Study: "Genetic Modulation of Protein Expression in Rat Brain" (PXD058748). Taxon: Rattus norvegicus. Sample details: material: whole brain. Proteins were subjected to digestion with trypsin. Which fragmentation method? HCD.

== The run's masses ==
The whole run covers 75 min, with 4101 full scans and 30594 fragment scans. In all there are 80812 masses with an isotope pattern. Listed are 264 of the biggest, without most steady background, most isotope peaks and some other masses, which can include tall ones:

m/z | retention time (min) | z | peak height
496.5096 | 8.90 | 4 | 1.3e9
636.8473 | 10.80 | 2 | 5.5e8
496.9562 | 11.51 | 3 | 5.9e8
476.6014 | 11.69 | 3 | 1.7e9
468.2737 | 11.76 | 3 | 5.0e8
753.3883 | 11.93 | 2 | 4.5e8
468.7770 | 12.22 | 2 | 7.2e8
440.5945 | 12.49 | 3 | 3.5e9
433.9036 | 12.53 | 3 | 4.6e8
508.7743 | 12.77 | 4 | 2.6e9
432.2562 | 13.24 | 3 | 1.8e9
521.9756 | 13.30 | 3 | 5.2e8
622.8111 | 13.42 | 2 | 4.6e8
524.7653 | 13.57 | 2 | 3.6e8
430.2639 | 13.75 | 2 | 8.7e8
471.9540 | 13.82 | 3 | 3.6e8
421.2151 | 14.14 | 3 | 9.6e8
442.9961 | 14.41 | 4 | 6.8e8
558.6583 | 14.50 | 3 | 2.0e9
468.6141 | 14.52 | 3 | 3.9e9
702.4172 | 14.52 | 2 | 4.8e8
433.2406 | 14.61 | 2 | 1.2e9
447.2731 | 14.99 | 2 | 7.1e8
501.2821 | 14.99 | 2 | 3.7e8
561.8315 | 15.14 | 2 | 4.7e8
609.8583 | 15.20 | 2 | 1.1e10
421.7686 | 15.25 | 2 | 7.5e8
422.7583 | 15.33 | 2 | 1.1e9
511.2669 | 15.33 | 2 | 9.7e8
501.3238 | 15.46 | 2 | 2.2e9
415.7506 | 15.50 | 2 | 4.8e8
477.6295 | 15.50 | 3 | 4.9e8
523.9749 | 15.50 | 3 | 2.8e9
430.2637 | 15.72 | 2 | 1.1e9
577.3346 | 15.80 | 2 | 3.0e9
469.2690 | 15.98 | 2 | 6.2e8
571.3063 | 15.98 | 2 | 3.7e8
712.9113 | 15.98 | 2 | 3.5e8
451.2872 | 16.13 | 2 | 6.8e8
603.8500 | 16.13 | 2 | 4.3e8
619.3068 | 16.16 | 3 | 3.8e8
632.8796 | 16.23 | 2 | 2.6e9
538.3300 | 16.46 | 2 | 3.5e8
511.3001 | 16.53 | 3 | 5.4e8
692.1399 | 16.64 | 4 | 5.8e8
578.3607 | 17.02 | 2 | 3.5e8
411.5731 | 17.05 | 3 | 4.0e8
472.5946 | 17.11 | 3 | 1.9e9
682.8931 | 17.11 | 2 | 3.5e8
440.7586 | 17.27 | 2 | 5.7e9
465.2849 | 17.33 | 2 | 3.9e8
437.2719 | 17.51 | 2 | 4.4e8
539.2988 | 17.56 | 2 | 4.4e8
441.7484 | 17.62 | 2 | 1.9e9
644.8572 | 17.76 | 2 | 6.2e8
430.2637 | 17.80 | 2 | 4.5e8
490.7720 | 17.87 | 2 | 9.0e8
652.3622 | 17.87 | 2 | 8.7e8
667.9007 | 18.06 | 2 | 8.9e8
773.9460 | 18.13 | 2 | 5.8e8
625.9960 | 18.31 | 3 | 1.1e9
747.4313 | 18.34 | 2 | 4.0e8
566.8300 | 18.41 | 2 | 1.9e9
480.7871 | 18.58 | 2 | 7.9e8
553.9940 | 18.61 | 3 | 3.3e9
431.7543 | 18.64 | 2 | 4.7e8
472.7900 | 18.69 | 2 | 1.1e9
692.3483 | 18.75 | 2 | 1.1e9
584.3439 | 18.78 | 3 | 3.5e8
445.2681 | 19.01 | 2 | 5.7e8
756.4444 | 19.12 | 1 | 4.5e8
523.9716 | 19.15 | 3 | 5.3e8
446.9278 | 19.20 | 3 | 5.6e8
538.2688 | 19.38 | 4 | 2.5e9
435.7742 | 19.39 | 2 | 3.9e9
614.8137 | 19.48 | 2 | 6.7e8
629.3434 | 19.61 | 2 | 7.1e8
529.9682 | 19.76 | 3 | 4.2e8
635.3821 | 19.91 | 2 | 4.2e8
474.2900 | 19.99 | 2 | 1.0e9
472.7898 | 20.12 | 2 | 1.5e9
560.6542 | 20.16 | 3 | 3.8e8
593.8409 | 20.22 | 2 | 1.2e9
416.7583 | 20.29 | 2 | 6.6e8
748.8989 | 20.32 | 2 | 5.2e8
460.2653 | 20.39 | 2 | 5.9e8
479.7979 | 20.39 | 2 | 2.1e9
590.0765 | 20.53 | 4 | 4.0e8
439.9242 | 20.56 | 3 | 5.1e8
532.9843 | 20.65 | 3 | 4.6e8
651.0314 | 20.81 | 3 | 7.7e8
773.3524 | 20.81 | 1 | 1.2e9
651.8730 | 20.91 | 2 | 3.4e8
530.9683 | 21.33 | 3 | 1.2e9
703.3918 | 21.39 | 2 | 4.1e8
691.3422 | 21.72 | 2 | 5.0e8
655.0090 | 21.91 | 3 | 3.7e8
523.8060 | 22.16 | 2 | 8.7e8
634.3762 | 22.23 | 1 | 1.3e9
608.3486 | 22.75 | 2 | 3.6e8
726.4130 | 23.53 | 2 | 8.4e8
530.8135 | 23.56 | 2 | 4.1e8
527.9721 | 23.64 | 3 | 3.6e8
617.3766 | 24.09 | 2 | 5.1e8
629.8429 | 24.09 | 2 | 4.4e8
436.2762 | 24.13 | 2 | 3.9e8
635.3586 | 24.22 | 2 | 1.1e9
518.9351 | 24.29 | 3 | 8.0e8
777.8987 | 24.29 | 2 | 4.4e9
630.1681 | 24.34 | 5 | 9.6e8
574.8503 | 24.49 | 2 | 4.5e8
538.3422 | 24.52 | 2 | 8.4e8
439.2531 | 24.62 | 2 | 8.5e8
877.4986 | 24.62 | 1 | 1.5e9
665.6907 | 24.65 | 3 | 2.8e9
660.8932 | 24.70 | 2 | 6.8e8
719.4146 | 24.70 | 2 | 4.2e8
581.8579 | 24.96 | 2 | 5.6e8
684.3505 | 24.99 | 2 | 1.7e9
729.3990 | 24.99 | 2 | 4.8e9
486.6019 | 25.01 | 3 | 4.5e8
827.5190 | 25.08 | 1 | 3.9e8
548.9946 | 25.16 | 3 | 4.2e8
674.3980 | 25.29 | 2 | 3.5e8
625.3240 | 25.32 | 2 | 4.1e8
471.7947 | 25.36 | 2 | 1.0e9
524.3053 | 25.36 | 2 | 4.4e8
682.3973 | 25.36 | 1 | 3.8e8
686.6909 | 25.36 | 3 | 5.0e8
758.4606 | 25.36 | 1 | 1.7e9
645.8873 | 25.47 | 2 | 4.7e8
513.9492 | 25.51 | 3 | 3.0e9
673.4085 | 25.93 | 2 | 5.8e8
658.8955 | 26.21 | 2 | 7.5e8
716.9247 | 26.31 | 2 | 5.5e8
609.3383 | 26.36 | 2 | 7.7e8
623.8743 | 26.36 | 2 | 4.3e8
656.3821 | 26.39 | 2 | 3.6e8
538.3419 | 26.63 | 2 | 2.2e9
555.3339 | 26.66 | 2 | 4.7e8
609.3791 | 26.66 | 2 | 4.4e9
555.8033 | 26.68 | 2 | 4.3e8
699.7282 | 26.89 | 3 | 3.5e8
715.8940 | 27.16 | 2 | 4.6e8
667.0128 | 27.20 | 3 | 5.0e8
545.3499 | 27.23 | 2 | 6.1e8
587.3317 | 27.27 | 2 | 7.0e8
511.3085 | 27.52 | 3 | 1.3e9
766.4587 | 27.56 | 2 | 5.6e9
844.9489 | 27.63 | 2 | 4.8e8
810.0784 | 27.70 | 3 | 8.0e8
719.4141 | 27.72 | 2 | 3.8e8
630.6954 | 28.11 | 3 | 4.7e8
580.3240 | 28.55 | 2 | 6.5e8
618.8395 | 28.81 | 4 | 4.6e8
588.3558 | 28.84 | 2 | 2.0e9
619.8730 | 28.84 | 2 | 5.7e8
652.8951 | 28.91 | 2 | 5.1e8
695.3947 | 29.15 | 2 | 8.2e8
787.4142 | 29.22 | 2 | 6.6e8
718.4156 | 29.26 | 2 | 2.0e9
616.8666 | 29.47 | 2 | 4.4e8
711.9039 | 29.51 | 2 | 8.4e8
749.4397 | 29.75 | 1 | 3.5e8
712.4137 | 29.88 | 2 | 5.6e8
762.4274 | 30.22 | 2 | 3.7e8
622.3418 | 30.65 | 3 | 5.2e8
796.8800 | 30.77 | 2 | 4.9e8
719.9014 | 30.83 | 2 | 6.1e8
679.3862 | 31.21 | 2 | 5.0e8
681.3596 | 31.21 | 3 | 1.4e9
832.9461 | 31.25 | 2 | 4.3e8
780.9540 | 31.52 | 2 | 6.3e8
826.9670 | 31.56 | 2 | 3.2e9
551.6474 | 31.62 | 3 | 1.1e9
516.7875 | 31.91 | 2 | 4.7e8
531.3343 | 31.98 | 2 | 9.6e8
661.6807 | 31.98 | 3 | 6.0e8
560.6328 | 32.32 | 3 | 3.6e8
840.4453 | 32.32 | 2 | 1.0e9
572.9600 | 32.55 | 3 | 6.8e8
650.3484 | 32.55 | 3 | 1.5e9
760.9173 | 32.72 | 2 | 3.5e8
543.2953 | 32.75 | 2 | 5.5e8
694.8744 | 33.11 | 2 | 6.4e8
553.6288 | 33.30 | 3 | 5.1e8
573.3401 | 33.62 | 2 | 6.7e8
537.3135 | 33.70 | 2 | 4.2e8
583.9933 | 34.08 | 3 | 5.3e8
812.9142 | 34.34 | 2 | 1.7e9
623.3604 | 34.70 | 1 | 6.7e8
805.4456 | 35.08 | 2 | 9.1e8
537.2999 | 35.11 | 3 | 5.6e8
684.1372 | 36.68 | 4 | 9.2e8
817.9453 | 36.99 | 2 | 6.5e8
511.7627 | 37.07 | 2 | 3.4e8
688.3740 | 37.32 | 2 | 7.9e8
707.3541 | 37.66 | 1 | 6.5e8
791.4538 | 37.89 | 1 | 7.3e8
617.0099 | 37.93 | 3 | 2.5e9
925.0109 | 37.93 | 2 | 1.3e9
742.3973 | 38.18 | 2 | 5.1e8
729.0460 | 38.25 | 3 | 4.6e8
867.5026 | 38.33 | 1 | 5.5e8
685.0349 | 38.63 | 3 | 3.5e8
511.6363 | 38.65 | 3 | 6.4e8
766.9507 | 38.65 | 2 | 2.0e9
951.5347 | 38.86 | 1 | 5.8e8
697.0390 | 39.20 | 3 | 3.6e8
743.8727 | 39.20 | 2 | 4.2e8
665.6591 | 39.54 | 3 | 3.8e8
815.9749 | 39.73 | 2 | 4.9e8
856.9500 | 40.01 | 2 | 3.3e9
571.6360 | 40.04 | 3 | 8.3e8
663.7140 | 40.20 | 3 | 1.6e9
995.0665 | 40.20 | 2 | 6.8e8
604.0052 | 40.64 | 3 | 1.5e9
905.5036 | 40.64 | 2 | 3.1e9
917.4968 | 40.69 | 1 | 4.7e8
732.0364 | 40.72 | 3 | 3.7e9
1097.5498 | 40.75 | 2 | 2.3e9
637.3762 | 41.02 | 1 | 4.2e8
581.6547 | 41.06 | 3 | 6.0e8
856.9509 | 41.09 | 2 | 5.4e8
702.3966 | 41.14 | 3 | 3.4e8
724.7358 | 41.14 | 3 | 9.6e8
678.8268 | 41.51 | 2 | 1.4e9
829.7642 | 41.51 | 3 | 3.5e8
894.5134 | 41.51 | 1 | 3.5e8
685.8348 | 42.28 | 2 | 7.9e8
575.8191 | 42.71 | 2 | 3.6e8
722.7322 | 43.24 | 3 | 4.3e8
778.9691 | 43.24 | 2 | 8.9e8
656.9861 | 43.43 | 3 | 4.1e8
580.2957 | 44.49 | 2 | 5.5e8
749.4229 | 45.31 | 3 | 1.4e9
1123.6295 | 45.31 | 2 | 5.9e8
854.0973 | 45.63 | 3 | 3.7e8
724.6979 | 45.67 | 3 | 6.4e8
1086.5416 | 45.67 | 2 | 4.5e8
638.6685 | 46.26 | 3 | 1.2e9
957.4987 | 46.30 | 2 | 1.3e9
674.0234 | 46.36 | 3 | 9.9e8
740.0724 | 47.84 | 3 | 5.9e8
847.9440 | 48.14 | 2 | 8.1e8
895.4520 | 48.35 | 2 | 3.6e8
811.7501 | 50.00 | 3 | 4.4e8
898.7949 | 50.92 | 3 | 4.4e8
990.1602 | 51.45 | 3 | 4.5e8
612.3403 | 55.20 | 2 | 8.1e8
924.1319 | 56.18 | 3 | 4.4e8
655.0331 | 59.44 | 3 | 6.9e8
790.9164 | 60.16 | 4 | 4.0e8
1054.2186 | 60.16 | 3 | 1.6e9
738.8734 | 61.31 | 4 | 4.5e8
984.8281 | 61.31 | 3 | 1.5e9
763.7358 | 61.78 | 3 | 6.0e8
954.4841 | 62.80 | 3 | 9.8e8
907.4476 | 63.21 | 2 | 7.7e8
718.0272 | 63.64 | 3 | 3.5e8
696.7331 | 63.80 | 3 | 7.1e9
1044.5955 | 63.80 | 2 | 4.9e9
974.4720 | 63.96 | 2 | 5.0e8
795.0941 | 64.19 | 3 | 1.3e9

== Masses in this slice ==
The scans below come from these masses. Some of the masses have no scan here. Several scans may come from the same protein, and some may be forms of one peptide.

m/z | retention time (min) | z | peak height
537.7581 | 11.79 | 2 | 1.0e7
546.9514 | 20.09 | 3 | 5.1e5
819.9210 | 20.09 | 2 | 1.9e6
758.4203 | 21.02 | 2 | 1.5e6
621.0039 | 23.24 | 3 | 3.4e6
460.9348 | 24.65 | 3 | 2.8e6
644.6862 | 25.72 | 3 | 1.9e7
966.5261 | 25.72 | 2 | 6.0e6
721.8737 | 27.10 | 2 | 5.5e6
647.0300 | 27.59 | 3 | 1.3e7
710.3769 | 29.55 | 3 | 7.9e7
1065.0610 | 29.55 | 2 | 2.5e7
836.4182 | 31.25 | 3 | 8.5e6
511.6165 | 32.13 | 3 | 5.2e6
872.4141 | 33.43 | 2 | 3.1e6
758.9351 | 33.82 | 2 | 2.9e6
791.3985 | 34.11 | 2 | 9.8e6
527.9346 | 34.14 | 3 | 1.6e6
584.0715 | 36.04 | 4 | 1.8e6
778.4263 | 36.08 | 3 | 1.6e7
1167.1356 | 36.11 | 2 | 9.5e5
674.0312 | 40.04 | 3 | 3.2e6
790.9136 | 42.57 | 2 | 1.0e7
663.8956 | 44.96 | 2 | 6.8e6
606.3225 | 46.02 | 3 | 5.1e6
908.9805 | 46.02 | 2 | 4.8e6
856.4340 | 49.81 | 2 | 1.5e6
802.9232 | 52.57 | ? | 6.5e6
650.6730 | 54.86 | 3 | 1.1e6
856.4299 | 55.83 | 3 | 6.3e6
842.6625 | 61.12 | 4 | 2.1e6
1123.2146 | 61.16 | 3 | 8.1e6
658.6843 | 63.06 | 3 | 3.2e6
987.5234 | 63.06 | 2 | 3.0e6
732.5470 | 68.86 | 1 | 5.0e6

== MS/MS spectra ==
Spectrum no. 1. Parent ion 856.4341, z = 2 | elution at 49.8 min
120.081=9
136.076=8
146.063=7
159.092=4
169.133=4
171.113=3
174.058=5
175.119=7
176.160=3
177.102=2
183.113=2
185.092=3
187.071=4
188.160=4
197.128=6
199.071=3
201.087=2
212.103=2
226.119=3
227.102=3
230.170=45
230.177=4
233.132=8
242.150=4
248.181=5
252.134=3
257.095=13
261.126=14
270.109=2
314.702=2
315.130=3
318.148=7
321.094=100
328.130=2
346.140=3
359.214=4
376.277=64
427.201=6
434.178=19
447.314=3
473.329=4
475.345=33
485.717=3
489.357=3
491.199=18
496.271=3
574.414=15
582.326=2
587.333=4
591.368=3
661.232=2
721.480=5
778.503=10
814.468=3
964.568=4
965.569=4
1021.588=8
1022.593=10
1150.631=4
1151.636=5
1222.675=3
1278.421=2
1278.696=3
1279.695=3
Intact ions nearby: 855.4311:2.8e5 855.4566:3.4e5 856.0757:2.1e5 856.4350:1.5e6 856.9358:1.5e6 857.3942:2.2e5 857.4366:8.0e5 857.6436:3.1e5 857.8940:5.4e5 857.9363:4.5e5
Suggested sequence: (+42.01)-MM(+15.99)LGAEGGEGFVVK(+229.16)
Certainty: 0.95
Next best: (+42.01)-M(+15.99)MLGAEGGEGFVVK(+229.16) [0.05]
Same sequence; the site is what is uncertain.
Source protein: Heterogeneous nuclear ribonucleoprotein H (Hnrnph1, Q8VHV7)
Annotation for the leading candidate:
120.081 imm. F
146.063 a1+
171.113 int LG
174.058 b1+
187.071 int EG
201.087 int AE
230.170 cleaved tag
233.132 int M(+15.99)L-CO
242.150 int LGA
257.095 b2-CH4SO+
261.126 int M(+15.99)L
315.130 int GAEG
318.148 int M(+15.99)LG
321.094 b2+
376.277 y1+
427.201 b4-CH4SO+
434.178 b3+
475.345 y2+
491.199 b4+
574.414 y3+
721.480 y4+
778.503 y5+
964.568 y7+
965.569 y7+ isotope
1021.588 y8+
1150.631 y9+
1278.696 y11+
1279.695 y11+ isotope

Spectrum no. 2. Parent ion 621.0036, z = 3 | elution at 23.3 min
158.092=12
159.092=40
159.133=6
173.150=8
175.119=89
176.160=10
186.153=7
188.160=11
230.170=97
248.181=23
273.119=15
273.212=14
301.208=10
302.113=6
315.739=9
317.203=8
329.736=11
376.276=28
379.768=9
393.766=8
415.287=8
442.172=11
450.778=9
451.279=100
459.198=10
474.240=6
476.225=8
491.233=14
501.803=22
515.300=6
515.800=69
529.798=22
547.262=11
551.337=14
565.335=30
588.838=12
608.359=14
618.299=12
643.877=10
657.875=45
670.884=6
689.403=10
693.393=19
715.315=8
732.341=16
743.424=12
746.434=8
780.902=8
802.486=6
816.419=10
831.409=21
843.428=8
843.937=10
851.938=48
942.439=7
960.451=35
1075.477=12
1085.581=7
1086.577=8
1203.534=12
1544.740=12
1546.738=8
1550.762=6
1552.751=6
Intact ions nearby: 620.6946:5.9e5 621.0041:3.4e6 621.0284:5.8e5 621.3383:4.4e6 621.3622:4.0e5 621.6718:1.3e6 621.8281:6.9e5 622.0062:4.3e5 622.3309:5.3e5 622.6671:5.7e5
Suggested sequence: (+229.16)-AK(+229.16)QDEVNAAWDR
Certainty: 0.99
Source protein: Spectrin alpha chain, erythrocytic 1 (Spta1, D4A678)
Annotation:
158.092 y1-NH3+
159.092 imm. W
175.119 y1+
230.170 cleaved tag
273.119 y2-NH3+
273.212 a1+
301.208 b1+
302.113 int WD
329.736 b2++
393.766 b3++
451.279 b4++
459.198 y3-NH3+
476.225 y3+
515.800 b5++
547.262 y4+
565.335 b6++
618.299 y5+
657.875 b8++
693.393 b9++
715.315 y6-NH3+
732.341 y6+
780.902 y11++
831.409 y7+
942.439 y8-H2O+
960.451 y8+
1075.477 y9+
1203.534 y10+

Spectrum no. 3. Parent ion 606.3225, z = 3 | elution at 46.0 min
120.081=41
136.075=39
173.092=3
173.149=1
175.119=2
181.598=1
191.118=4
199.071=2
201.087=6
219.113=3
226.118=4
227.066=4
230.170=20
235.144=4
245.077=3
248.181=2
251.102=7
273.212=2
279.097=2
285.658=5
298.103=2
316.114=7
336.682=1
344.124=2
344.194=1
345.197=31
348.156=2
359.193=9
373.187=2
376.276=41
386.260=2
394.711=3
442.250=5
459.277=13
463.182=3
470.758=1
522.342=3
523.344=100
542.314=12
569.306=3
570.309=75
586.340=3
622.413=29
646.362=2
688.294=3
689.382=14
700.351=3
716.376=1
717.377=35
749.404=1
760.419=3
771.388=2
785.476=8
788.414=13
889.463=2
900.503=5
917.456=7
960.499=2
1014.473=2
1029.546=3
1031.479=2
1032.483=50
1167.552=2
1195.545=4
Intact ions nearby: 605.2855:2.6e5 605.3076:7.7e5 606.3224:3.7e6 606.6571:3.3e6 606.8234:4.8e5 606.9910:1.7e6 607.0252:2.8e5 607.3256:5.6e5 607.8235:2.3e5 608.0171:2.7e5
Suggested sequence: (+229.16)-DPQFAEDYVFK(+229.16)
Certainty: 0.99
Source protein: 5'-3' exoribonuclease (Xrn2, A6K799)
Annotation:
120.081 imm. F
136.075 imm. Y
173.092 int AE-CO
191.118 int FA-CO
201.087 int AE
219.113 int FA
226.118 int PQ
227.066 int ED-H2O
230.170 cleaved tag
245.077 int ED
251.102 int DY-CO
279.097 int DY
298.103 int AED-H2O
316.114 int AED
345.197 b1+
348.156 int FAE
373.187 int PQF
376.276 y1+
442.250 b2+
463.182 int FAED
523.344 y2+
542.314 a3+
570.309 b3+
622.413 y3+
688.294 int PQFAED
689.382 a4+
700.351 b4-NH3+
717.377 b4+
760.419 a5+
771.388 b5-NH3+
785.476 y4+
788.414 b5+
889.463 a6+
900.503 y5+
917.456 b6+
1014.473 b7-H2O+
1029.546 y6+
1032.483 b7+
1167.552 a8+
1195.545 b8+

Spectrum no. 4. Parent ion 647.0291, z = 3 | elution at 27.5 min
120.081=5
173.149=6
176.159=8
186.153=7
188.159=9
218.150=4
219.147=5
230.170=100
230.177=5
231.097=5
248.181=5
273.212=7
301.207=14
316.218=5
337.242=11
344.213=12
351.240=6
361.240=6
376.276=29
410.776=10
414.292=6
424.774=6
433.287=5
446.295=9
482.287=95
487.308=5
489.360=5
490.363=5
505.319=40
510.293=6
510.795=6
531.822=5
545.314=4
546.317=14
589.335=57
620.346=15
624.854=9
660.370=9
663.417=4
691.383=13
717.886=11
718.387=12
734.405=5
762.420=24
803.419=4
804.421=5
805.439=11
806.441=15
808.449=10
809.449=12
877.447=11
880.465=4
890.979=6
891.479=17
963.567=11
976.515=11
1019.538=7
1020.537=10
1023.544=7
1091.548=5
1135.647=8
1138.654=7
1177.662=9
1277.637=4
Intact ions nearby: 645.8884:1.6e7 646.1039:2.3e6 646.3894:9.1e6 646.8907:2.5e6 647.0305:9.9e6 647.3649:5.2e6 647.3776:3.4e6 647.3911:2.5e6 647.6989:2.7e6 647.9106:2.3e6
Suggested sequence: (+229.16)-NK(+229.16)FDVDAADEK(+229.16)
Certainty: 0.99
Source protein: 5'-3' exoribonuclease (Xrn2, A6K799)
Annotation:
120.081 imm. F
230.170 cleaved tag
316.218 a1+
344.213 b1+
351.240 b2++
376.276 y1+
424.774 b3++
482.287 b4++
487.308 y2-H2O+
505.319 y2+
531.822 b5++
589.335 b6++
620.346 y3+
624.854 b7++
660.370 b8++
691.383 y4+
717.886 b9++
718.387 b9++ isotope
762.420 y5+
877.447 y6+
963.567 b4+
976.515 y7+
1091.548 y8+
1177.662 b6+

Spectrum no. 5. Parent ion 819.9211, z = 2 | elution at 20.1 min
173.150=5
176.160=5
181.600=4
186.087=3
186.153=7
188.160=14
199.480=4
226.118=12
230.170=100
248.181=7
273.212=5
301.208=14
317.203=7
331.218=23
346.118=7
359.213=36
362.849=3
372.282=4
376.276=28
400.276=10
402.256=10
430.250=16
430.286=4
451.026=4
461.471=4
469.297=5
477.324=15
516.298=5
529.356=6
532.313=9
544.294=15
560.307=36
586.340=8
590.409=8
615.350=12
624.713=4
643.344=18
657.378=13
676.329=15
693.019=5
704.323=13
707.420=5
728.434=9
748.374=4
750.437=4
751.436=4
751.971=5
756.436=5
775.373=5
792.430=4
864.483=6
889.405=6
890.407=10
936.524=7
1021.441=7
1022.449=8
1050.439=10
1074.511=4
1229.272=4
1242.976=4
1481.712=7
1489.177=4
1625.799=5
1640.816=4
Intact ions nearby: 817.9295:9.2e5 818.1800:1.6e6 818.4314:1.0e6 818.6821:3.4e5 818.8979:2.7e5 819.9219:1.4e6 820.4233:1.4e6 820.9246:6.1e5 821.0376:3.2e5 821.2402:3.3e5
Suggested sequence: (+229.16)-EANC(+57.02)ANC(+57.02)LTK(+229.16)
Certainty: 0.99
Source protein: Osteoclastogenesis associated transmembrane protein 1 (Ostm1, Q4QQU9)
Annotation:
230.170 cleaved tag
331.218 a1+
346.118 int ANC(+57.02)
359.213 b1+
376.276 y1+
402.256 a2+
430.250 b2+
477.324 y2+
516.298 a3+
544.294 b3+
590.409 y3+
676.329 a4+
704.323 b4+
750.437 y4+
864.483 y5+
889.405 b6+

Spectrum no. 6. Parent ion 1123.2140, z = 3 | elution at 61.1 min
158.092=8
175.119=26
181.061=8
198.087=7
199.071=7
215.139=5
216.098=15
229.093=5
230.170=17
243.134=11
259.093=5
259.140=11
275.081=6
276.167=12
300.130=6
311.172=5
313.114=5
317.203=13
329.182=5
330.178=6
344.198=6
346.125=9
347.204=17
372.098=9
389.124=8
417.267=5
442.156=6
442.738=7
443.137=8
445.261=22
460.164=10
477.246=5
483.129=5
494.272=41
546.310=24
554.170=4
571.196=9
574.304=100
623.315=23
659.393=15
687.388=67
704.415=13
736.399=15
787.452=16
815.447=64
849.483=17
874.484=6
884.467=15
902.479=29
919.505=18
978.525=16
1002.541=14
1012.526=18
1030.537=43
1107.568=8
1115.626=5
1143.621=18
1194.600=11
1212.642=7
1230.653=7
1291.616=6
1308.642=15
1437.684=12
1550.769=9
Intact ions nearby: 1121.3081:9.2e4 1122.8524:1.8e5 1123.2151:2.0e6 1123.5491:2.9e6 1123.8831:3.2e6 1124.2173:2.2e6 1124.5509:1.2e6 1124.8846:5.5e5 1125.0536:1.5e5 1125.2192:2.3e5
Suggested sequence: (+229.16)-SQELQSQLSQC(+57.02)NNALENSEELLEFATR
Certainty: 0.99
Source protein: Fibronectin type III and SPRY domain containing 1-like (Fsd1l, A0A0G2JZ60)
Annotation:
158.092 y1-NH3+
175.119 y1+
198.087 int QS-H2O
215.139 int EL-CO
216.098 int QS
229.093 int NN
230.170 cleaved tag
243.134 int EL
259.093 int EE
259.140 y2-NH3+
275.081 int C(+57.02)N
276.167 y2+
300.130 int NNA
311.172 int LQS-H2O
317.203 b1+
329.182 int LQS
330.178 y3-NH3+
346.125 int SEE
347.204 y3+
389.124 int C(+57.02)NN
417.267 a2+
445.261 b2+
460.164 int C(+57.02)NNA
477.246 y4-NH3+
494.272 y4+
546.310 a3+
574.304 b3+
623.315 y5+
659.393 a4+
687.388 b4+
736.399 y6+
787.452 a5+
815.447 b5+
849.483 y7+
874.484 a6+
884.467 b6-H2O+
902.479 b6+
978.525 y8+
1002.541 a7+
1012.526 b7-H2O+
1030.537 b7+
1107.568 y9+
1115.626 a8+
1143.621 b8+
1194.600 y10+
1212.642 b9-H2O+
1230.653 b9+
1291.616 y11-NH3+
1308.642 y11+
1437.684 y12+
1550.769 y13+

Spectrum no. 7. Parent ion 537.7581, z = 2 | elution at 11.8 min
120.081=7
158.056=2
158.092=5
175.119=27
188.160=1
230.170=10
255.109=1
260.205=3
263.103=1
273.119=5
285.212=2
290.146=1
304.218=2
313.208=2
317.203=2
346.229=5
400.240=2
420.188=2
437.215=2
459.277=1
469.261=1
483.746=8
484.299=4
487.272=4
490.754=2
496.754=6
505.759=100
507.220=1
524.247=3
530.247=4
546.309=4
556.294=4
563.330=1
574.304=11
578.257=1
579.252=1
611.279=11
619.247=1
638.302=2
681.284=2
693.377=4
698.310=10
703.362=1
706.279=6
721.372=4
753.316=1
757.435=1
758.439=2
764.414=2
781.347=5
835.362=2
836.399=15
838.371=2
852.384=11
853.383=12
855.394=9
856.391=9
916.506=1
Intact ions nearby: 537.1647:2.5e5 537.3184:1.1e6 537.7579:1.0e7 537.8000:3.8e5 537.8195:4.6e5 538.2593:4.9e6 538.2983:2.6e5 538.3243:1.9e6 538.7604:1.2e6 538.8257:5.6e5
Suggested sequence: (+229.16)-M(+15.99)SSSFDR
Certainty: 0.99
Source protein: Myelin expression factor 2 (Myef2, A0A0G2K402)
Annotation:
120.081 imm. F
158.092 y1-NH3+
175.119 y1+
230.170 cleaved tag
273.119 y2-NH3+
290.146 y2+
400.240 b2-CH4SO+
420.188 y3-NH3+
437.215 y3+
487.272 b3-CH4SO+
505.759 p-CH4SO++
507.220 y4-NH3+
524.247 y4+
574.304 b4-CH4SO+
611.279 y5+
638.302 b4+
681.284 y6-NH3+
698.310 y6+
721.372 b5-CH4SO+
836.399 b6-CH4SO+

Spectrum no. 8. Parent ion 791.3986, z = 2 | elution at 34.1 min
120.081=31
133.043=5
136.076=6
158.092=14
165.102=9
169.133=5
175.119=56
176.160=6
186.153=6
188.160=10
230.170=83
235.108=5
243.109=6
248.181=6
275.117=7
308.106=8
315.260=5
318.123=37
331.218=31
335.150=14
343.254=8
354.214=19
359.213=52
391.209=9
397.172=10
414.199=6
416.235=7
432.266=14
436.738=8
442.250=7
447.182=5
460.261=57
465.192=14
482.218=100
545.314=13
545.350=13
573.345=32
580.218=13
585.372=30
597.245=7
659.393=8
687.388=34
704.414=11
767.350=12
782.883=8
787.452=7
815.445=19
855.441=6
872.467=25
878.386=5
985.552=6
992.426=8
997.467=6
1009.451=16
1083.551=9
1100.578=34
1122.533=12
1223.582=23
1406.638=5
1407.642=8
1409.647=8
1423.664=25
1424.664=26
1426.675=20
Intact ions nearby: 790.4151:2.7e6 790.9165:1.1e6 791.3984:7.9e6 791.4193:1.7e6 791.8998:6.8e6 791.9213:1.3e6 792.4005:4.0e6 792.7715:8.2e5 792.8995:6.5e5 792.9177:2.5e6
Suggested sequence: (+229.16)-ETLNQGLDFC(+57.02)R
Certainty: 0.99
Source protein: Lanosterol synthase (Lss, P48450)
Annotation:
120.081 imm. F
133.043 imm. C(cam)
158.092 y1-NH3+
175.119 y1+
230.170 cleaved tag
243.109 int NQ
308.106 int FC(+57.02)
318.123 y2-NH3+
331.218 a1+
335.150 y2+
359.213 b1+
414.199 int QGLD
432.266 a2+
442.250 b2-H2O+
460.261 b2+
465.192 y3-NH3+
482.218 y3+
545.350 a3+
573.345 b3+
580.218 y4-NH3+
597.245 y4+
659.393 a4+
687.388 b4+
767.350 y6+
782.883 p-NH3++
787.452 a5+
815.445 b5+
855.441 b6-NH3+
872.467 b6+
878.386 y7-NH3+
985.552 b7+
992.426 y8-NH3+
1009.451 y8+
1083.551 b8-NH3+
1100.578 b8+
1122.533 y9+
1223.582 y10+

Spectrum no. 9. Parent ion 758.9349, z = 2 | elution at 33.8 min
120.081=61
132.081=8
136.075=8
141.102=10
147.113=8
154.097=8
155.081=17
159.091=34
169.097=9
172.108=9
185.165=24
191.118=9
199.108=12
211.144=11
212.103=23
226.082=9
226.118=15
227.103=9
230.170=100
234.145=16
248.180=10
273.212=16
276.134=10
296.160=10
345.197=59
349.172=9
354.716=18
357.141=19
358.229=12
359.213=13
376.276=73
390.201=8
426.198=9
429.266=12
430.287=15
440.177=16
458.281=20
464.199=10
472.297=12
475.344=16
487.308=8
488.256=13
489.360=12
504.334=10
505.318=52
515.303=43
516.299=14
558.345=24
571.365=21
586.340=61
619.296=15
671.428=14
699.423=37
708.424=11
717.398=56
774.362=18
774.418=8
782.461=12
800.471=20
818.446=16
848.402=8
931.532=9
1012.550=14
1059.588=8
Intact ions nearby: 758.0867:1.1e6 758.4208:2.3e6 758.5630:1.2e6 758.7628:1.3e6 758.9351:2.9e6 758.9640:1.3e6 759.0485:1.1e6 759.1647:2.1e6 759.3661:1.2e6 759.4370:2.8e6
Suggested sequence: (+229.16)-DLGALTPDEK(+229.16)
Certainty: 0.99
Source protein: RNA helicase (Dhx57, A0A0G2JZH9)
Annotation:
230.170 cleaved tag
345.197 b1+
376.276 y1+
430.287 a2+
458.281 b2+
487.308 a3+
505.318 y2+
515.303 b3+
558.345 a4+
586.340 b4+
671.428 a5+
699.423 b5+
717.398 y4+
782.461 b6-H2O+
800.471 b6+
818.446 y5+
931.532 y6+
1012.550 b8+
1059.588 y8+

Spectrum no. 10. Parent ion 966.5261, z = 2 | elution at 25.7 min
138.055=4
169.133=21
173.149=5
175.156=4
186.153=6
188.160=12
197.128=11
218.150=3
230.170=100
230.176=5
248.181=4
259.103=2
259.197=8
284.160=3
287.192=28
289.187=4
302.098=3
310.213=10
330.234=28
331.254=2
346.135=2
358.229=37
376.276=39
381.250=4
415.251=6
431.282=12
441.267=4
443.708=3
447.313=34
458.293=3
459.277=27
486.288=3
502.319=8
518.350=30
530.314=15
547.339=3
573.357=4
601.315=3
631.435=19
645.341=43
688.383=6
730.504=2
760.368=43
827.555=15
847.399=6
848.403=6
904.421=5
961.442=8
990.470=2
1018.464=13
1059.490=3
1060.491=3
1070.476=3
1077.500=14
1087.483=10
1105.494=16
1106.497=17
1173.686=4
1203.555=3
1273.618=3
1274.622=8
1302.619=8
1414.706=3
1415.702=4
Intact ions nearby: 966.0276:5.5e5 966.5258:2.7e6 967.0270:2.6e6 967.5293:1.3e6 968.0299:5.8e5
Suggested sequence: (+229.16)-GATADDSGGGSPVLAAK(+229.16)
Certainty: 0.99
Source protein: Formin 2 (Fmn2, A0A8I6AUE2)
Annotation:
169.133 int PV-CO
197.128 int PV
230.170 cleaved tag
259.103 int SGGG
259.197 a1+
284.160 int SPV
287.192 b1+
302.098 int ADD
310.213 int PVL
330.234 a2+
358.229 b2+
376.276 y1+
381.250 int PVLA
431.282 a3+
441.267 b3-H2O+
447.313 y2+
459.277 b3+
502.319 a4+
518.350 y3+
530.314 b4+
631.435 y4+
645.341 b5+
730.504 y5+
760.368 b6+
827.555 y6+
847.399 b7+
904.421 b8+
961.442 b9+
990.470 a10+
1018.464 b10+
1077.500 a11+
1087.483 b11-H2O+
1105.494 b11+
1106.497 b11+ isotope
1414.706 b14+
1415.702 b14+ isotope

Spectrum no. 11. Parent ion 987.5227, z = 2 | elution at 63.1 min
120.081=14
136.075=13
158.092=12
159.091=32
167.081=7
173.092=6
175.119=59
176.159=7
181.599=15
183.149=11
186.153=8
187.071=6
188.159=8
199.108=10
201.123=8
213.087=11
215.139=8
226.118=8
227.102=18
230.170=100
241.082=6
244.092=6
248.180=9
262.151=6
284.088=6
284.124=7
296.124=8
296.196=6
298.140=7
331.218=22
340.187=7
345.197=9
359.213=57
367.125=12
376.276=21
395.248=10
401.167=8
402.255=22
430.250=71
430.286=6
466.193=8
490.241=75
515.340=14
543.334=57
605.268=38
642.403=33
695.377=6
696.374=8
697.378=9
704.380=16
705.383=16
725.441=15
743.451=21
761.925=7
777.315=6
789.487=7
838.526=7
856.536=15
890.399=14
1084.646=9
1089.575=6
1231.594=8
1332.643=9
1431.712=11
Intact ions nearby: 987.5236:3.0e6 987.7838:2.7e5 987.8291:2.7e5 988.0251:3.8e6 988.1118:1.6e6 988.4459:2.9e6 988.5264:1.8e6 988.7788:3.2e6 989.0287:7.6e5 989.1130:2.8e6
Suggested sequence: (+229.16)-EAIVTLVELGDDWER
Certainty: 0.99
Source protein: Spectrin alpha chain, erythrocytic 1 (Spta1, D4A678)
Annotation:
158.092 y1-NH3+
159.091 imm. W
175.119 y1+
201.123 int VT
215.139 int TL
230.170 cleaved tag
331.218 a1+
359.213 b1+
401.167 int LGDD
402.255 a2+
430.250 b2+
490.241 y3+
515.340 a3+
543.334 b3+
605.268 y4+
642.403 b4+
725.441 b5-H2O+
743.451 b5+
777.315 y6+
838.526 b6-H2O+
856.536 b6+
890.399 y7+
1084.646 b8+
1231.594 y10+
1332.643 y11+
1431.712 y12+

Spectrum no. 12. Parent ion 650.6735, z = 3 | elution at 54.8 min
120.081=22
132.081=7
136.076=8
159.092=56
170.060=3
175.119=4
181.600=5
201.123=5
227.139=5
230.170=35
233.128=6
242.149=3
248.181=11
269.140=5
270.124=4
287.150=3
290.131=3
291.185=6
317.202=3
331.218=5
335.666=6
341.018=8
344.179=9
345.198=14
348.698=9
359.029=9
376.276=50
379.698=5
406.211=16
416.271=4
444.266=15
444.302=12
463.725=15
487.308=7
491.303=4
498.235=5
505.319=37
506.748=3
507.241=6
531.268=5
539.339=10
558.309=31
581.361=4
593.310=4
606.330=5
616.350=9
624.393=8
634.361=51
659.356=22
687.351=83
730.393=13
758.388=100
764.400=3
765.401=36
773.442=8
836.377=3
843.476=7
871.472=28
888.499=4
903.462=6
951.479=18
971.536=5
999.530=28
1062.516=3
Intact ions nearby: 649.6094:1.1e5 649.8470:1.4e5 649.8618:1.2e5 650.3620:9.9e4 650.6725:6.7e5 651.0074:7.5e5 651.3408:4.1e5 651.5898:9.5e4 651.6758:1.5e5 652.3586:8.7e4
Suggested sequence: (+229.16)-DVNEAIQWMEEK(+229.16)
Certainty: 0.99
Source protein: Spectrin alpha chain, erythrocytic 1 (Spta1, D4A678)
Annotation:
159.092 imm. W
230.170 cleaved tag
242.149 int IQ
317.202 a1+
345.198 b1+
376.276 y1+
416.271 a2+
444.266 b2+
487.308 y2-H2O+
505.319 y2+
531.268 y6-H2O++
558.309 b3+
616.350 y3-H2O+
634.361 y3+
659.356 a4+
687.351 b4+
730.393 a5+
758.388 b5+
765.401 y4+
843.476 a6+
871.472 b6+
951.479 y5+
971.536 a7+
999.530 b7+
1062.516 y6-NH3+

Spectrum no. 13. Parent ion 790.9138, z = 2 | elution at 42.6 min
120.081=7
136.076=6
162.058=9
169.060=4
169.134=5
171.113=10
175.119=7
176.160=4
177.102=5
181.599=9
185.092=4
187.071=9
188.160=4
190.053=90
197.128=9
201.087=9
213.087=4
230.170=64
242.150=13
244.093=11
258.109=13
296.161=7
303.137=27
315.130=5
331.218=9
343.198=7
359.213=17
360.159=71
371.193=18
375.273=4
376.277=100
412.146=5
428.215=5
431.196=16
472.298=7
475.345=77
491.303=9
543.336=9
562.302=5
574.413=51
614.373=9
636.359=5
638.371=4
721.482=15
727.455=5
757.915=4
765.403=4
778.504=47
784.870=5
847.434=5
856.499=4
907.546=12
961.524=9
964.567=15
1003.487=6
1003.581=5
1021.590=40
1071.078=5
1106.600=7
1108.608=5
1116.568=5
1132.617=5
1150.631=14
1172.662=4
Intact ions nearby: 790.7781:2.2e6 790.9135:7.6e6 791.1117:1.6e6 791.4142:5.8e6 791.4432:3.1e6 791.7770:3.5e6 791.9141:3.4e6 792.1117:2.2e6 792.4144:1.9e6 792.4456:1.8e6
Against scan 1, the neutral mass is about 131.04 Da lighter. The peaks in common include that scan's y1+, y2+, y3+, y4+, y5+, y7+, y8+ and y9+. Shifted by that mass: that scan's b2+ to 190.053 (b1+ here), b3+ to 303.137 (b2+ here), b4+ to 360.159 (b3+ here).
Suggested sequence: (+42.01)-M(+15.99)LGAEGGEGFVVK(+229.16)
Certainty: 0.99
Source protein: Heterogeneous nuclear ribonucleoprotein H (Hnrnph1, Q8VHV7)
Annotation:
120.081 imm. F
162.058 a1+
169.060 int EG-H2O
171.113 int LG
187.071 int EG
190.053 b1+
201.087 int AE
230.170 cleaved tag
242.150 int LGA
244.093 int EGG
258.109 int GAE
296.161 b3-CH4SO+
303.137 b2+
315.130 int GAEG
360.159 b3+
371.193 int LGAE
376.277 y1+
431.196 b4+
475.345 y2+
574.413 y3+
721.482 y4+
778.504 y5+
907.546 y6+
964.567 y7+
1003.581 y8-H2O+
1021.590 y8+
1132.617 y9-H2O+
1150.631 y9+
Another precursor seems to contribute: (+229.16)-EIAALEGERPLPVEMEK(+229.16) (3+), giving b2+ 472.298, b3+ 543.336, b4+ 614.373, y3+ 636.359, b5+ 727.455, y4+ 765.403, b6+ 856.499, y6+ 961.524

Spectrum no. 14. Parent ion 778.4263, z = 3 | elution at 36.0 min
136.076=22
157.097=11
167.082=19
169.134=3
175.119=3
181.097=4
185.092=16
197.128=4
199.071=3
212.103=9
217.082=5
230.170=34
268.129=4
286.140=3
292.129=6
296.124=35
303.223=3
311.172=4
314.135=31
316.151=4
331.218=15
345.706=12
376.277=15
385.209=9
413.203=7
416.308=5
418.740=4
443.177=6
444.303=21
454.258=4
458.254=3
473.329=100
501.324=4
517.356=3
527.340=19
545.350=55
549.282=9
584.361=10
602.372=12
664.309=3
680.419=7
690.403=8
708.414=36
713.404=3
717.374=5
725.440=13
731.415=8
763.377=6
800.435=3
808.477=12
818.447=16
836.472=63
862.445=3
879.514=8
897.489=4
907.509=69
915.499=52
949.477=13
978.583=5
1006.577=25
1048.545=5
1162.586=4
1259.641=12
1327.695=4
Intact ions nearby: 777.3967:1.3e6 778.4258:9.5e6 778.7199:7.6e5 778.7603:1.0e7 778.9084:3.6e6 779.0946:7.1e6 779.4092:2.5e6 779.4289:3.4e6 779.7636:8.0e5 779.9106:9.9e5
Suggested sequence: (+229.16)-TITYQAVPSEVPSEEPK(+229.16)
Certainty: 0.99
Source protein: Eukaryotic translation initiation factor 2A (Eif2a, A0A8I6GH40)
Annotation:
136.076 imm. Y
157.097 int PS-CO
167.082 int PS-H2O
169.134 int VP-CO
185.092 int PS
197.128 int VP
199.071 int SE-H2O
217.082 int SE
230.170 cleaved tag
292.129 int YQ
296.124 int PSE-H2O
303.223 a1+
314.135 int PSE
316.151 int SEV
331.218 b1+
376.277 y1+
413.203 int VPSE
416.308 a2+
443.177 int PSEE
444.303 b2+
458.254 y6++
473.329 y2+
517.356 a3+
527.340 b3-H2O+
545.350 b3+
584.361 y3-H2O+
602.372 y3+
680.419 a4+
690.403 b4-H2O+
708.414 b4+
713.404 y4-H2O+
731.415 y4+
800.435 y5-H2O+
808.477 a5+
818.447 y5+
836.472 b5+
879.514 a6+
897.489 y6-H2O+
907.509 b6+
915.499 y6+
978.583 a7+
1006.577 b7+
1327.695 y10+

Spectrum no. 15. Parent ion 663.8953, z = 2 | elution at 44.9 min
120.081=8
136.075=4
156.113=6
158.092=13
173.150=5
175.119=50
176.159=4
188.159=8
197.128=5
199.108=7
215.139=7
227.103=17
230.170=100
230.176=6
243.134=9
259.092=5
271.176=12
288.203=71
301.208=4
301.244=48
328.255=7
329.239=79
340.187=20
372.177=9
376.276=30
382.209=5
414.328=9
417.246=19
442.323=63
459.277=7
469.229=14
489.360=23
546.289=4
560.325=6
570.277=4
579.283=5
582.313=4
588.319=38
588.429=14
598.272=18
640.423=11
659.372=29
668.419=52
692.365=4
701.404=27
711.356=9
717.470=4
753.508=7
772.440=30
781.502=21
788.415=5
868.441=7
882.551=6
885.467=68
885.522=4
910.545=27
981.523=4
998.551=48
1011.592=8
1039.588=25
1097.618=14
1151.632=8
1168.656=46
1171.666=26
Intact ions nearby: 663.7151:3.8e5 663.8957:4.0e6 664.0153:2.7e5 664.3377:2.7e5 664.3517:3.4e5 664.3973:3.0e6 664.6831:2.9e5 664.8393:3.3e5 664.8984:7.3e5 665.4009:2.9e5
Suggested sequence: (+229.16)-VLPELEEIR
Certainty: 0.99
Source protein: Spectrin alpha chain, erythrocytic 1 (Spta1, D4A678)
Annotation:
158.092 y1-NH3+
175.119 y1+
199.108 int PE-CO
215.139 int EL-CO
227.103 int PE
230.170 cleaved tag
243.134 int EL
259.092 int EE
271.176 y2-NH3+
288.203 y2+
301.244 a1+
329.239 b1+
340.187 int LPE
372.177 int ELE
414.328 a2+
417.246 y3+
442.323 b2+
469.229 int PELE
546.289 y4+
598.272 int PELEE
640.423 a4+
659.372 y5+
668.419 b4+
711.356 int PELEEI
753.508 a5+
781.502 b5+
788.415 y6+
868.441 y7-NH3+
882.551 a6+
885.467 y7+
910.545 b6+
981.523 y8-NH3+
998.551 y8+
1011.592 a7+
1039.588 b7+
Another precursor seems to contribute: (+229.16)-ASAELALGENSEVLK(+229.16) (3+), giving y1+ 376.276, b3+ 459.277, y2+ 489.360, b4+ 588.319, y3+ 588.429, b5+ 701.404, y4+ 717.470, b6+ 772.440, b7+ 885.522

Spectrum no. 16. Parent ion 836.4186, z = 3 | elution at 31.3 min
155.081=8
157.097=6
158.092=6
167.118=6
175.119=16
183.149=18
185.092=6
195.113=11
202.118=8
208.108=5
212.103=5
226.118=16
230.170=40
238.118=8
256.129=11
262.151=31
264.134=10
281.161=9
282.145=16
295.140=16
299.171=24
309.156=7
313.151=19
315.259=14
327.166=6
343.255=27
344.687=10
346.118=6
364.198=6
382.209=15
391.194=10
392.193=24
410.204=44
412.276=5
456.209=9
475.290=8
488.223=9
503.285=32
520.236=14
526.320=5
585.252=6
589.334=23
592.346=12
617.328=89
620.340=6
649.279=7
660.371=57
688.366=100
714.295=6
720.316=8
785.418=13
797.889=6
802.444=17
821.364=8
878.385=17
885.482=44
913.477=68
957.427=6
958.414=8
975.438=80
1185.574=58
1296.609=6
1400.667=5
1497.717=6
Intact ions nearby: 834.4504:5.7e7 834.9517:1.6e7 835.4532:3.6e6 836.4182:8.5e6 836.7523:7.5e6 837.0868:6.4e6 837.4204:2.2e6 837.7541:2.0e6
Suggested sequence: (+229.16)-LC(+57.02)NAPQPPSQPLPGTAEEESR
Certainty: 0.99
Source protein: Echinoderm microtubule-associated protein-like 4 (Eml4, A0A0G2K2Z0)
Annotation:
155.081 int PG
157.097 int PS-CO
158.092 y1-NH3+
167.118 int PP-CO
175.119 y1+
185.092 int PS
195.113 int PP
226.118 int PQ
230.170 cleaved tag
238.118 int PGT-H2O
256.129 int PGT
262.151 y2+
264.134 int PPS-H2O
282.145 int PPS
295.140 int PSQ-H2O
313.151 int PSQ
315.259 a1+
327.166 int PGTA
343.255 b1+
346.118 int C(+57.02)NA
391.194 y3+
410.204 int QPPS
456.209 int PGTAE
475.290 a2+
488.223 y9++
503.285 b2+
520.236 y4+
585.252 int PGTAEE
589.334 a3+
617.328 b3+
620.340 int PPSQPL
649.279 y5+
660.371 a4+
688.366 b4+
720.316 y6+
785.418 b5+
797.889 y15++
821.364 y7+
878.385 y8+
885.482 a6+
913.477 b6+
957.427 y9-H2O+
958.414 y9-NH3+
975.438 y9+
1185.574 y11+
1296.609 y12-NH3+
1400.667 y13+
1497.717 y14+

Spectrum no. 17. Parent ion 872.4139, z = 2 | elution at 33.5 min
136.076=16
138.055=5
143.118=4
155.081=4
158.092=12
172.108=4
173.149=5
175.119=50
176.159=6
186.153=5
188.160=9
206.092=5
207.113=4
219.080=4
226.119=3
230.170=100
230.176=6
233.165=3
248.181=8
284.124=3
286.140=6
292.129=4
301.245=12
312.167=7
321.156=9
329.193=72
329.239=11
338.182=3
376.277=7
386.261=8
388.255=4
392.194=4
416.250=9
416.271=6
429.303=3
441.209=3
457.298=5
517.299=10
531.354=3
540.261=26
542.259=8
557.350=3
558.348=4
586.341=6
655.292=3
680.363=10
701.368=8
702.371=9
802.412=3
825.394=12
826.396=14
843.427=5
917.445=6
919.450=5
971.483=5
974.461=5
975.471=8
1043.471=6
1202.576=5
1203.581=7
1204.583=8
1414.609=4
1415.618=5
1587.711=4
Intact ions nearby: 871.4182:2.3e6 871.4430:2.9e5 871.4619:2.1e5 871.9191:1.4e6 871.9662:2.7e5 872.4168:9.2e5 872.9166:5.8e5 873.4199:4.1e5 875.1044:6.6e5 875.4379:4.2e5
Suggested sequence: (+229.16)-WTYYQAEEDPGR
Certainty: 0.99
Source protein: Lanosterol synthase (Lss, P48450)
Annotation:
136.076 imm. Y
158.092 y1-NH3+
175.119 y1+
230.170 cleaved tag
312.167 y3-NH3+
329.193 y3+
388.255 a1+
416.250 b1+
517.299 b2+
680.363 b3+
843.427 b4+
971.483 b5+
1415.618 b9+
Another precursor seems to contribute: (+229.16)-VGAEDTDGIDMAYR (2+), giving y2+ 338.182, b2+ 386.261, b3+ 457.298, y4+ 540.261, b4+ 586.341, y5+ 655.292, b5+ 701.368, b6+ 802.412, y7+ 825.394, b7+ 917.445, b8+ 974.461, b10+ 1202.576

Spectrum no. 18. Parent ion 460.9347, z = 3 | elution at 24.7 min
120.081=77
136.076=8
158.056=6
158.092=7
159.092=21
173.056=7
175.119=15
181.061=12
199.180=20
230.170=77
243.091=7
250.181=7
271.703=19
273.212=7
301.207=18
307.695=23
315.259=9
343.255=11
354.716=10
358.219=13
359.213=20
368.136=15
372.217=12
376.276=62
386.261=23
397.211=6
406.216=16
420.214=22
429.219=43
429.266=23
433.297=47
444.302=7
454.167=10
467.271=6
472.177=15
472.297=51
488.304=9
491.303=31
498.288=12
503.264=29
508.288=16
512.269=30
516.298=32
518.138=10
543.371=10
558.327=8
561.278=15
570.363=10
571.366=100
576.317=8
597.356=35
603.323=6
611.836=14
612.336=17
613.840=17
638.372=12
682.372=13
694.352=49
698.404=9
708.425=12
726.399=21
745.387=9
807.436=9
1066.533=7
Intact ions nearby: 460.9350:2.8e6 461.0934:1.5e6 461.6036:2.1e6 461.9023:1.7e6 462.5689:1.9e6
Suggested sequence: (+229.16)-IRDEFDK(+229.16)
Certainty: 0.99
Source protein: E3 ubiquitin-protein ligase TRIM35 (Trim35, Q5RKG6)
Annotation:
120.081 imm. F
230.170 cleaved tag
250.181 b2++
307.695 b3++
315.259 a1+
343.255 b1+
372.217 b4++
376.276 y1+
491.303 y2+
503.264 b6++
597.356 b3-NH3+
638.372 y3+
726.399 b4-NH3+

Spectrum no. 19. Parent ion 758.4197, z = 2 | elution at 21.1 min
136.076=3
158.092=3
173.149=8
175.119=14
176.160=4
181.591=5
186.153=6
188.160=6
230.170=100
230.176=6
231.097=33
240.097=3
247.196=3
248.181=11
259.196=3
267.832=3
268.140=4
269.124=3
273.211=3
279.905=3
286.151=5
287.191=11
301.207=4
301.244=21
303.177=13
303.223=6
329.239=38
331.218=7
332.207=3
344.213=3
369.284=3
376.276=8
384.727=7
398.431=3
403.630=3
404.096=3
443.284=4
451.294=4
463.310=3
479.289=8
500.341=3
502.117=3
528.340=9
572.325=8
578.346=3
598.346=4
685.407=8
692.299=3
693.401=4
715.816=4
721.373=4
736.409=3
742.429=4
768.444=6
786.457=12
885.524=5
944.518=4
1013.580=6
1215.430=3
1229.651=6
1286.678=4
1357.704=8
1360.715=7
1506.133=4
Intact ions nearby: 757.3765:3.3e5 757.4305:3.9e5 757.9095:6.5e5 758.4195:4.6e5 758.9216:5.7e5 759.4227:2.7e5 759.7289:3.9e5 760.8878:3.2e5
Suggested sequence: (+229.16)-GPSTLTVQAEQR
Certainty: 0.99
Source protein: Transmembrane protein 200A (Tmem200a, D3Z9K1)
Annotation:
158.092 y1-NH3+
175.119 y1+
230.170 cleaved tag
259.196 a1+
286.151 y2-NH3+
287.191 b1+
303.177 y2+
443.284 a3+
572.325 b4+
685.407 b5+
768.444 b6-H2O+
786.457 b6+
885.524 b7+
944.518 y8+
1013.580 b8+
1229.651 y11+

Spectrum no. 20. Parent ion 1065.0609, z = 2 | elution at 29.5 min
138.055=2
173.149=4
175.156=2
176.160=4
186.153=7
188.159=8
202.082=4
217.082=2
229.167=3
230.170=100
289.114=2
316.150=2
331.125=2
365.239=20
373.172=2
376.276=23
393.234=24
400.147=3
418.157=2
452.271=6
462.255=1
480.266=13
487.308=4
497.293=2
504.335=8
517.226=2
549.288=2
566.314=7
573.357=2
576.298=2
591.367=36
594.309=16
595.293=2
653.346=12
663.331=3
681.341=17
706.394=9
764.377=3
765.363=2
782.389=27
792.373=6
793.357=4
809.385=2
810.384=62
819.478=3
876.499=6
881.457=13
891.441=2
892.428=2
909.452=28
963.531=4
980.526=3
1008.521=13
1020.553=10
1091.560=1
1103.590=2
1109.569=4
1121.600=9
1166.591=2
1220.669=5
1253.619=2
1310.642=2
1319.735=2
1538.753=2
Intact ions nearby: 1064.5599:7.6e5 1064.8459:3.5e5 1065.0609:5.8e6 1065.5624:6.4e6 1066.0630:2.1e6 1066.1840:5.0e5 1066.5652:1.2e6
Suggested sequence: (+229.16)-YSNSEVVTGSGLDSQK(+229.16)
Certainty: 0.99
Source protein: Cytoplasmic FMR1-interacting protein (Cyfip2, A0A0G2JT63)
Annotation:
202.082 int SN
217.082 int SE
230.170 cleaved tag
289.114 int SNS
316.150 int SEV
331.125 int NSE
365.239 a1+
373.172 int SGLD
376.276 y1+
393.234 b1+
418.157 int SNSE
452.271 a2+
462.255 b2-H2O+
480.266 b2+
487.308 y2-NH3+
504.335 y2+
566.314 a3+
573.357 y3-H2O+
576.298 b3-H2O+
591.367 y3+
594.309 b3+
653.346 a4+
663.331 b4-H2O+
681.341 b4+
706.394 y4+
782.389 a5+
792.373 b5-H2O+
793.357 b5-NH3+
810.384 b5+
819.478 y5+
876.499 y6+
881.457 a6+
891.441 b6-H2O+
892.428 b6-NH3+
909.452 b6+
963.531 y7+
980.526 a7+
1008.521 b7+
1020.553 y8+
1091.560 b8-H2O+
1103.590 y9-H2O+
1109.569 b8+
1121.600 y9+
1166.591 b9+
1220.669 y10+
1253.619 b10+
1310.642 b11+
1319.735 y11+
1538.753 b13+

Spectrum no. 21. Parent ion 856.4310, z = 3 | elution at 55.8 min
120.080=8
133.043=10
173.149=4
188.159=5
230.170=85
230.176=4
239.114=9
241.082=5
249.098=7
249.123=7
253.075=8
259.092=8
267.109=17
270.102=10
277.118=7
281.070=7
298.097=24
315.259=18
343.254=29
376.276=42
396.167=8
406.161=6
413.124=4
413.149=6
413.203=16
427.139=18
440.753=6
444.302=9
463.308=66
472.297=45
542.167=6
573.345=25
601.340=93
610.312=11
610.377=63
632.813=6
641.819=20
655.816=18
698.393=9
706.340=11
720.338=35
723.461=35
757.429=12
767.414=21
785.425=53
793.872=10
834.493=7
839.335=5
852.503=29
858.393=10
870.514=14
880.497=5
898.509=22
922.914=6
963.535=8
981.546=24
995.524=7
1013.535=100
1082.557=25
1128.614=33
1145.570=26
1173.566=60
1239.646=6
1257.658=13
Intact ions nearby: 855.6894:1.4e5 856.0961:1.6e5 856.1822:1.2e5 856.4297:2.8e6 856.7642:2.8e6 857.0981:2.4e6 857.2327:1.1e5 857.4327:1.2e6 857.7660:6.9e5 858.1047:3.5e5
Suggested sequence: (+229.16)-IEEPSIDC(+57.02)HEFEELFSK(+229.16)
Certainty: 0.99
Source protein: Formin 2 (Fmn2, A0A8I6AUE2)
Annotation:
120.080 imm. F
133.043 imm. C(cam)
230.170 cleaved tag
239.114 int HE-CO
241.082 int EE-H2O
249.098 int HE-H2O
249.123 int EF-CO
259.092 int EE
267.109 int HE
270.102 int C(+57.02)H-CO
277.118 int EF
298.097 int C(+57.02)H
315.259 a1+
343.254 b1+
376.276 y1+
406.161 int EFE
413.124 int DC(+57.02)H
413.203 int PSID
427.139 int C(+57.02)HE
444.302 a2+
463.308 y2+
472.297 b2+
542.167 int DC(+57.02)HE
573.345 a3+
601.340 b3+
610.377 y3+
655.816 b9++
698.393 b4+
720.338 b10++
723.461 y4+
757.429 a5+
767.414 b5-H2O+
785.425 b5+
793.872 b11++
834.493 y5-H2O+
852.503 y5+
858.393 b12++
870.514 a6+
880.497 b6-H2O+
898.509 b6+
922.914 b13++
963.535 y6-H2O+
981.546 y6+
995.524 b7-H2O+
1013.535 b7+
1128.614 y7+
1145.570 a8+
1173.566 b8+
1239.646 y8-H2O+
1257.658 y8+

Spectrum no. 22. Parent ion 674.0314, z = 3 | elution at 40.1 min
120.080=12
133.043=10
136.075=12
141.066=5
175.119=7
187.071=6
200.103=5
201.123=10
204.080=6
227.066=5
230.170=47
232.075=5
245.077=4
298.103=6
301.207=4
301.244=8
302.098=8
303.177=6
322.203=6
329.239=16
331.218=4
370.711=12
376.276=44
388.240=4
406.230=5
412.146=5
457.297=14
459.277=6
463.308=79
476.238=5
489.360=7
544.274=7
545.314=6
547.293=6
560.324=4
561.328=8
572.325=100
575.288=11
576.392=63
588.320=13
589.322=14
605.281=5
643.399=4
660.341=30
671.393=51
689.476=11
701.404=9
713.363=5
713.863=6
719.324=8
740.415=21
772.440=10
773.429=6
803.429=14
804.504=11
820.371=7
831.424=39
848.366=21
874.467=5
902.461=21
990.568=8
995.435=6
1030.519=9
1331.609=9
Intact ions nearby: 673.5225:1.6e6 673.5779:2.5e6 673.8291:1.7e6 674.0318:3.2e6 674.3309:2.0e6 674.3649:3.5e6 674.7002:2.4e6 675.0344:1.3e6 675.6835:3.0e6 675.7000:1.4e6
Suggested sequence: (+229.16)-VQDVC(+57.02)AQGEDILSK(+229.16)
Certainty: 0.99
Source protein: Spectrin alpha chain, erythrocytic 1 (Spta1, D4A678)
Annotation:
133.043 imm. C(cam)
187.071 int GE
200.103 int AQ
201.123 int LS
204.080 int C(+57.02)A-CO
227.066 int ED-H2O
230.170 cleaved tag
232.075 int C(+57.02)A
245.077 int ED
301.244 a1+
302.098 int GED
329.239 b1+
376.276 y1+
457.297 b2+
463.308 y2+
572.325 b3+
576.392 y3+
643.399 a4+
671.393 b4+
689.476 y4+
803.429 a5+
804.504 y5+
831.424 b5+
874.467 a6+
902.461 b6+
990.568 y7+
1030.519 b7+
1331.609 b10+

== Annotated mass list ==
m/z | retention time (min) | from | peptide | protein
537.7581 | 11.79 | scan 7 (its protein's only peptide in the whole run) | (+229.16)-M(+15.99)SSSFDR | Myef2 (rests on one peptide)
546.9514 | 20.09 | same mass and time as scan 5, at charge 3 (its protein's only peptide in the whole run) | (+229.16)-EANC(+57.02)ANC(+57.02)LTK(+229.16) | Ostm1 (rests on one peptide)
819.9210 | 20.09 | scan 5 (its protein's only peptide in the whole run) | (+229.16)-EANC(+57.02)ANC(+57.02)LTK(+229.16) | Ostm1 (rests on one peptide)
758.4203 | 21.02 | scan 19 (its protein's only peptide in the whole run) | (+229.16)-GPSTLTVQAEQR | Tmem200a (rests on one peptide)
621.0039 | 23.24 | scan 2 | (+229.16)-AK(+229.16)QDEVNAAWDR | Spta1
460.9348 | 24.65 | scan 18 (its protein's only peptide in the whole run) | (+229.16)-IRDEFDK(+229.16) | Trim35 (rests on one peptide)
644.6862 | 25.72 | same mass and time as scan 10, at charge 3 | (+229.16)-GATADDSGGGSPVLAAK(+229.16) | Fmn2
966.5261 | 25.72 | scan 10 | (+229.16)-GATADDSGGGSPVLAAK(+229.16) | Fmn2
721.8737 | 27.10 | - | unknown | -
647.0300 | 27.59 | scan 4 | (+229.16)-NK(+229.16)FDVDAADEK(+229.16) | Xrn2
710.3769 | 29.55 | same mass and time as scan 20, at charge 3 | (+229.16)-YSNSEVVTGSGLDSQK(+229.16) | Cyfip2
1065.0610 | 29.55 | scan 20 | (+229.16)-YSNSEVVTGSGLDSQK(+229.16) | Cyfip2
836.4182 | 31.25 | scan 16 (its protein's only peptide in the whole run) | (+229.16)-LC(+57.02)NAPQPPSQPLPGTAEEESR | Eml4 (rests on one peptide)
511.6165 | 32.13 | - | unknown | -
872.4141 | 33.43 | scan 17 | (+229.16)-WTYYQAEEDPGR | Lss
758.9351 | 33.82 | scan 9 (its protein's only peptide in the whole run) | (+229.16)-DLGALTPDEK(+229.16) | Dhx57 (rests on one peptide)
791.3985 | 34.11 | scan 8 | (+229.16)-ETLNQGLDFC(+57.02)R | Lss
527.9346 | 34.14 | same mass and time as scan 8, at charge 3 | (+229.16)-ETLNQGLDFC(+57.02)R | Lss
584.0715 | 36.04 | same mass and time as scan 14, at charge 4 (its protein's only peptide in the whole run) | (+229.16)-TITYQAVPSEVPSEEPK(+229.16) | Eif2a (rests on one peptide)
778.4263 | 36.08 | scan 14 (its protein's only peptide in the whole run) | (+229.16)-TITYQAVPSEVPSEEPK(+229.16) | Eif2a (rests on one peptide)
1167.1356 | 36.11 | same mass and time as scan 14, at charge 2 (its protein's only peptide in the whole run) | (+229.16)-TITYQAVPSEVPSEEPK(+229.16) | Eif2a (rests on one peptide)
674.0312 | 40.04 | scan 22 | (+229.16)-VQDVC(+57.02)AQGEDILSK(+229.16) | Spta1
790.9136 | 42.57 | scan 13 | (+42.01)-M(+15.99)LGAEGGEGFVVK(+229.16) | Hnrnph1
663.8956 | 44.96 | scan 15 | (+229.16)-VLPELEEIR | Spta1
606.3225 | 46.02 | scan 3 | (+229.16)-DPQFAEDYVFK(+229.16) | Xrn2
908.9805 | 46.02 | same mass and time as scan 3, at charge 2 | (+229.16)-DPQFAEDYVFK(+229.16) | Xrn2
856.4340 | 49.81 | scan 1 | (+42.01)-MM(+15.99)LGAEGGEGFVVK(+229.16) (site uncertain) | Hnrnph1
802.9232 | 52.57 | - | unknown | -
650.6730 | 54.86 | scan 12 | (+229.16)-DVNEAIQWMEEK(+229.16) | Spta1
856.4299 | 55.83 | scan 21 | (+229.16)-IEEPSIDC(+57.02)HEFEELFSK(+229.16) | Fmn2
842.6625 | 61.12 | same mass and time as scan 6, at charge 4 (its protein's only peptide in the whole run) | (+229.16)-SQELQSQLSQC(+57.02)NNALENSEELLEFATR | Fsd1l (rests on one peptide)
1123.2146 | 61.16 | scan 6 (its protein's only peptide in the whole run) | (+229.16)-SQELQSQLSQC(+57.02)NNALENSEELLEFATR | Fsd1l (rests on one peptide)
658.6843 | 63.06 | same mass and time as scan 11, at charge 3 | (+229.16)-EAIVTLVELGDDWER | Spta1
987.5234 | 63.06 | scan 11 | (+229.16)-EAIVTLVELGDDWER | Spta1
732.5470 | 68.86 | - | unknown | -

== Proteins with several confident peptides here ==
- Scans 1 and 13: 2 peptides of Heterogeneous nuclear ribonucleoprotein H (Hnrnph1, Q8VHV7). These scans cover residues 1-14 of its 449 residues.
- Scans 2, 11, 12, 15 and 22: 5 peptides of Spectrin alpha chain, erythrocytic 1 (Spta1, D4A678). These scans cover residues 105-113, 176-190, 235-246, 270-281 and 1873-1886 of its 2415 residues.
- Scans 3 and 4: 2 peptides of 5'-3' exoribonuclease (Xrn2, A6K799). These scans cover residues 523-533 and 757-767 of its 951 residues.
- Scans 8 and 17: 2 peptides of Lanosterol synthase (Lss, P48450). These scans cover residues 36-47 and 559-569 of its 733 residues.
- Scans 10 and 21: 2 peptides of Formin 2 (Fmn2, A0A8I6AUE2). These scans cover residues 490-506 and 1188-1204 of its 1592 residues.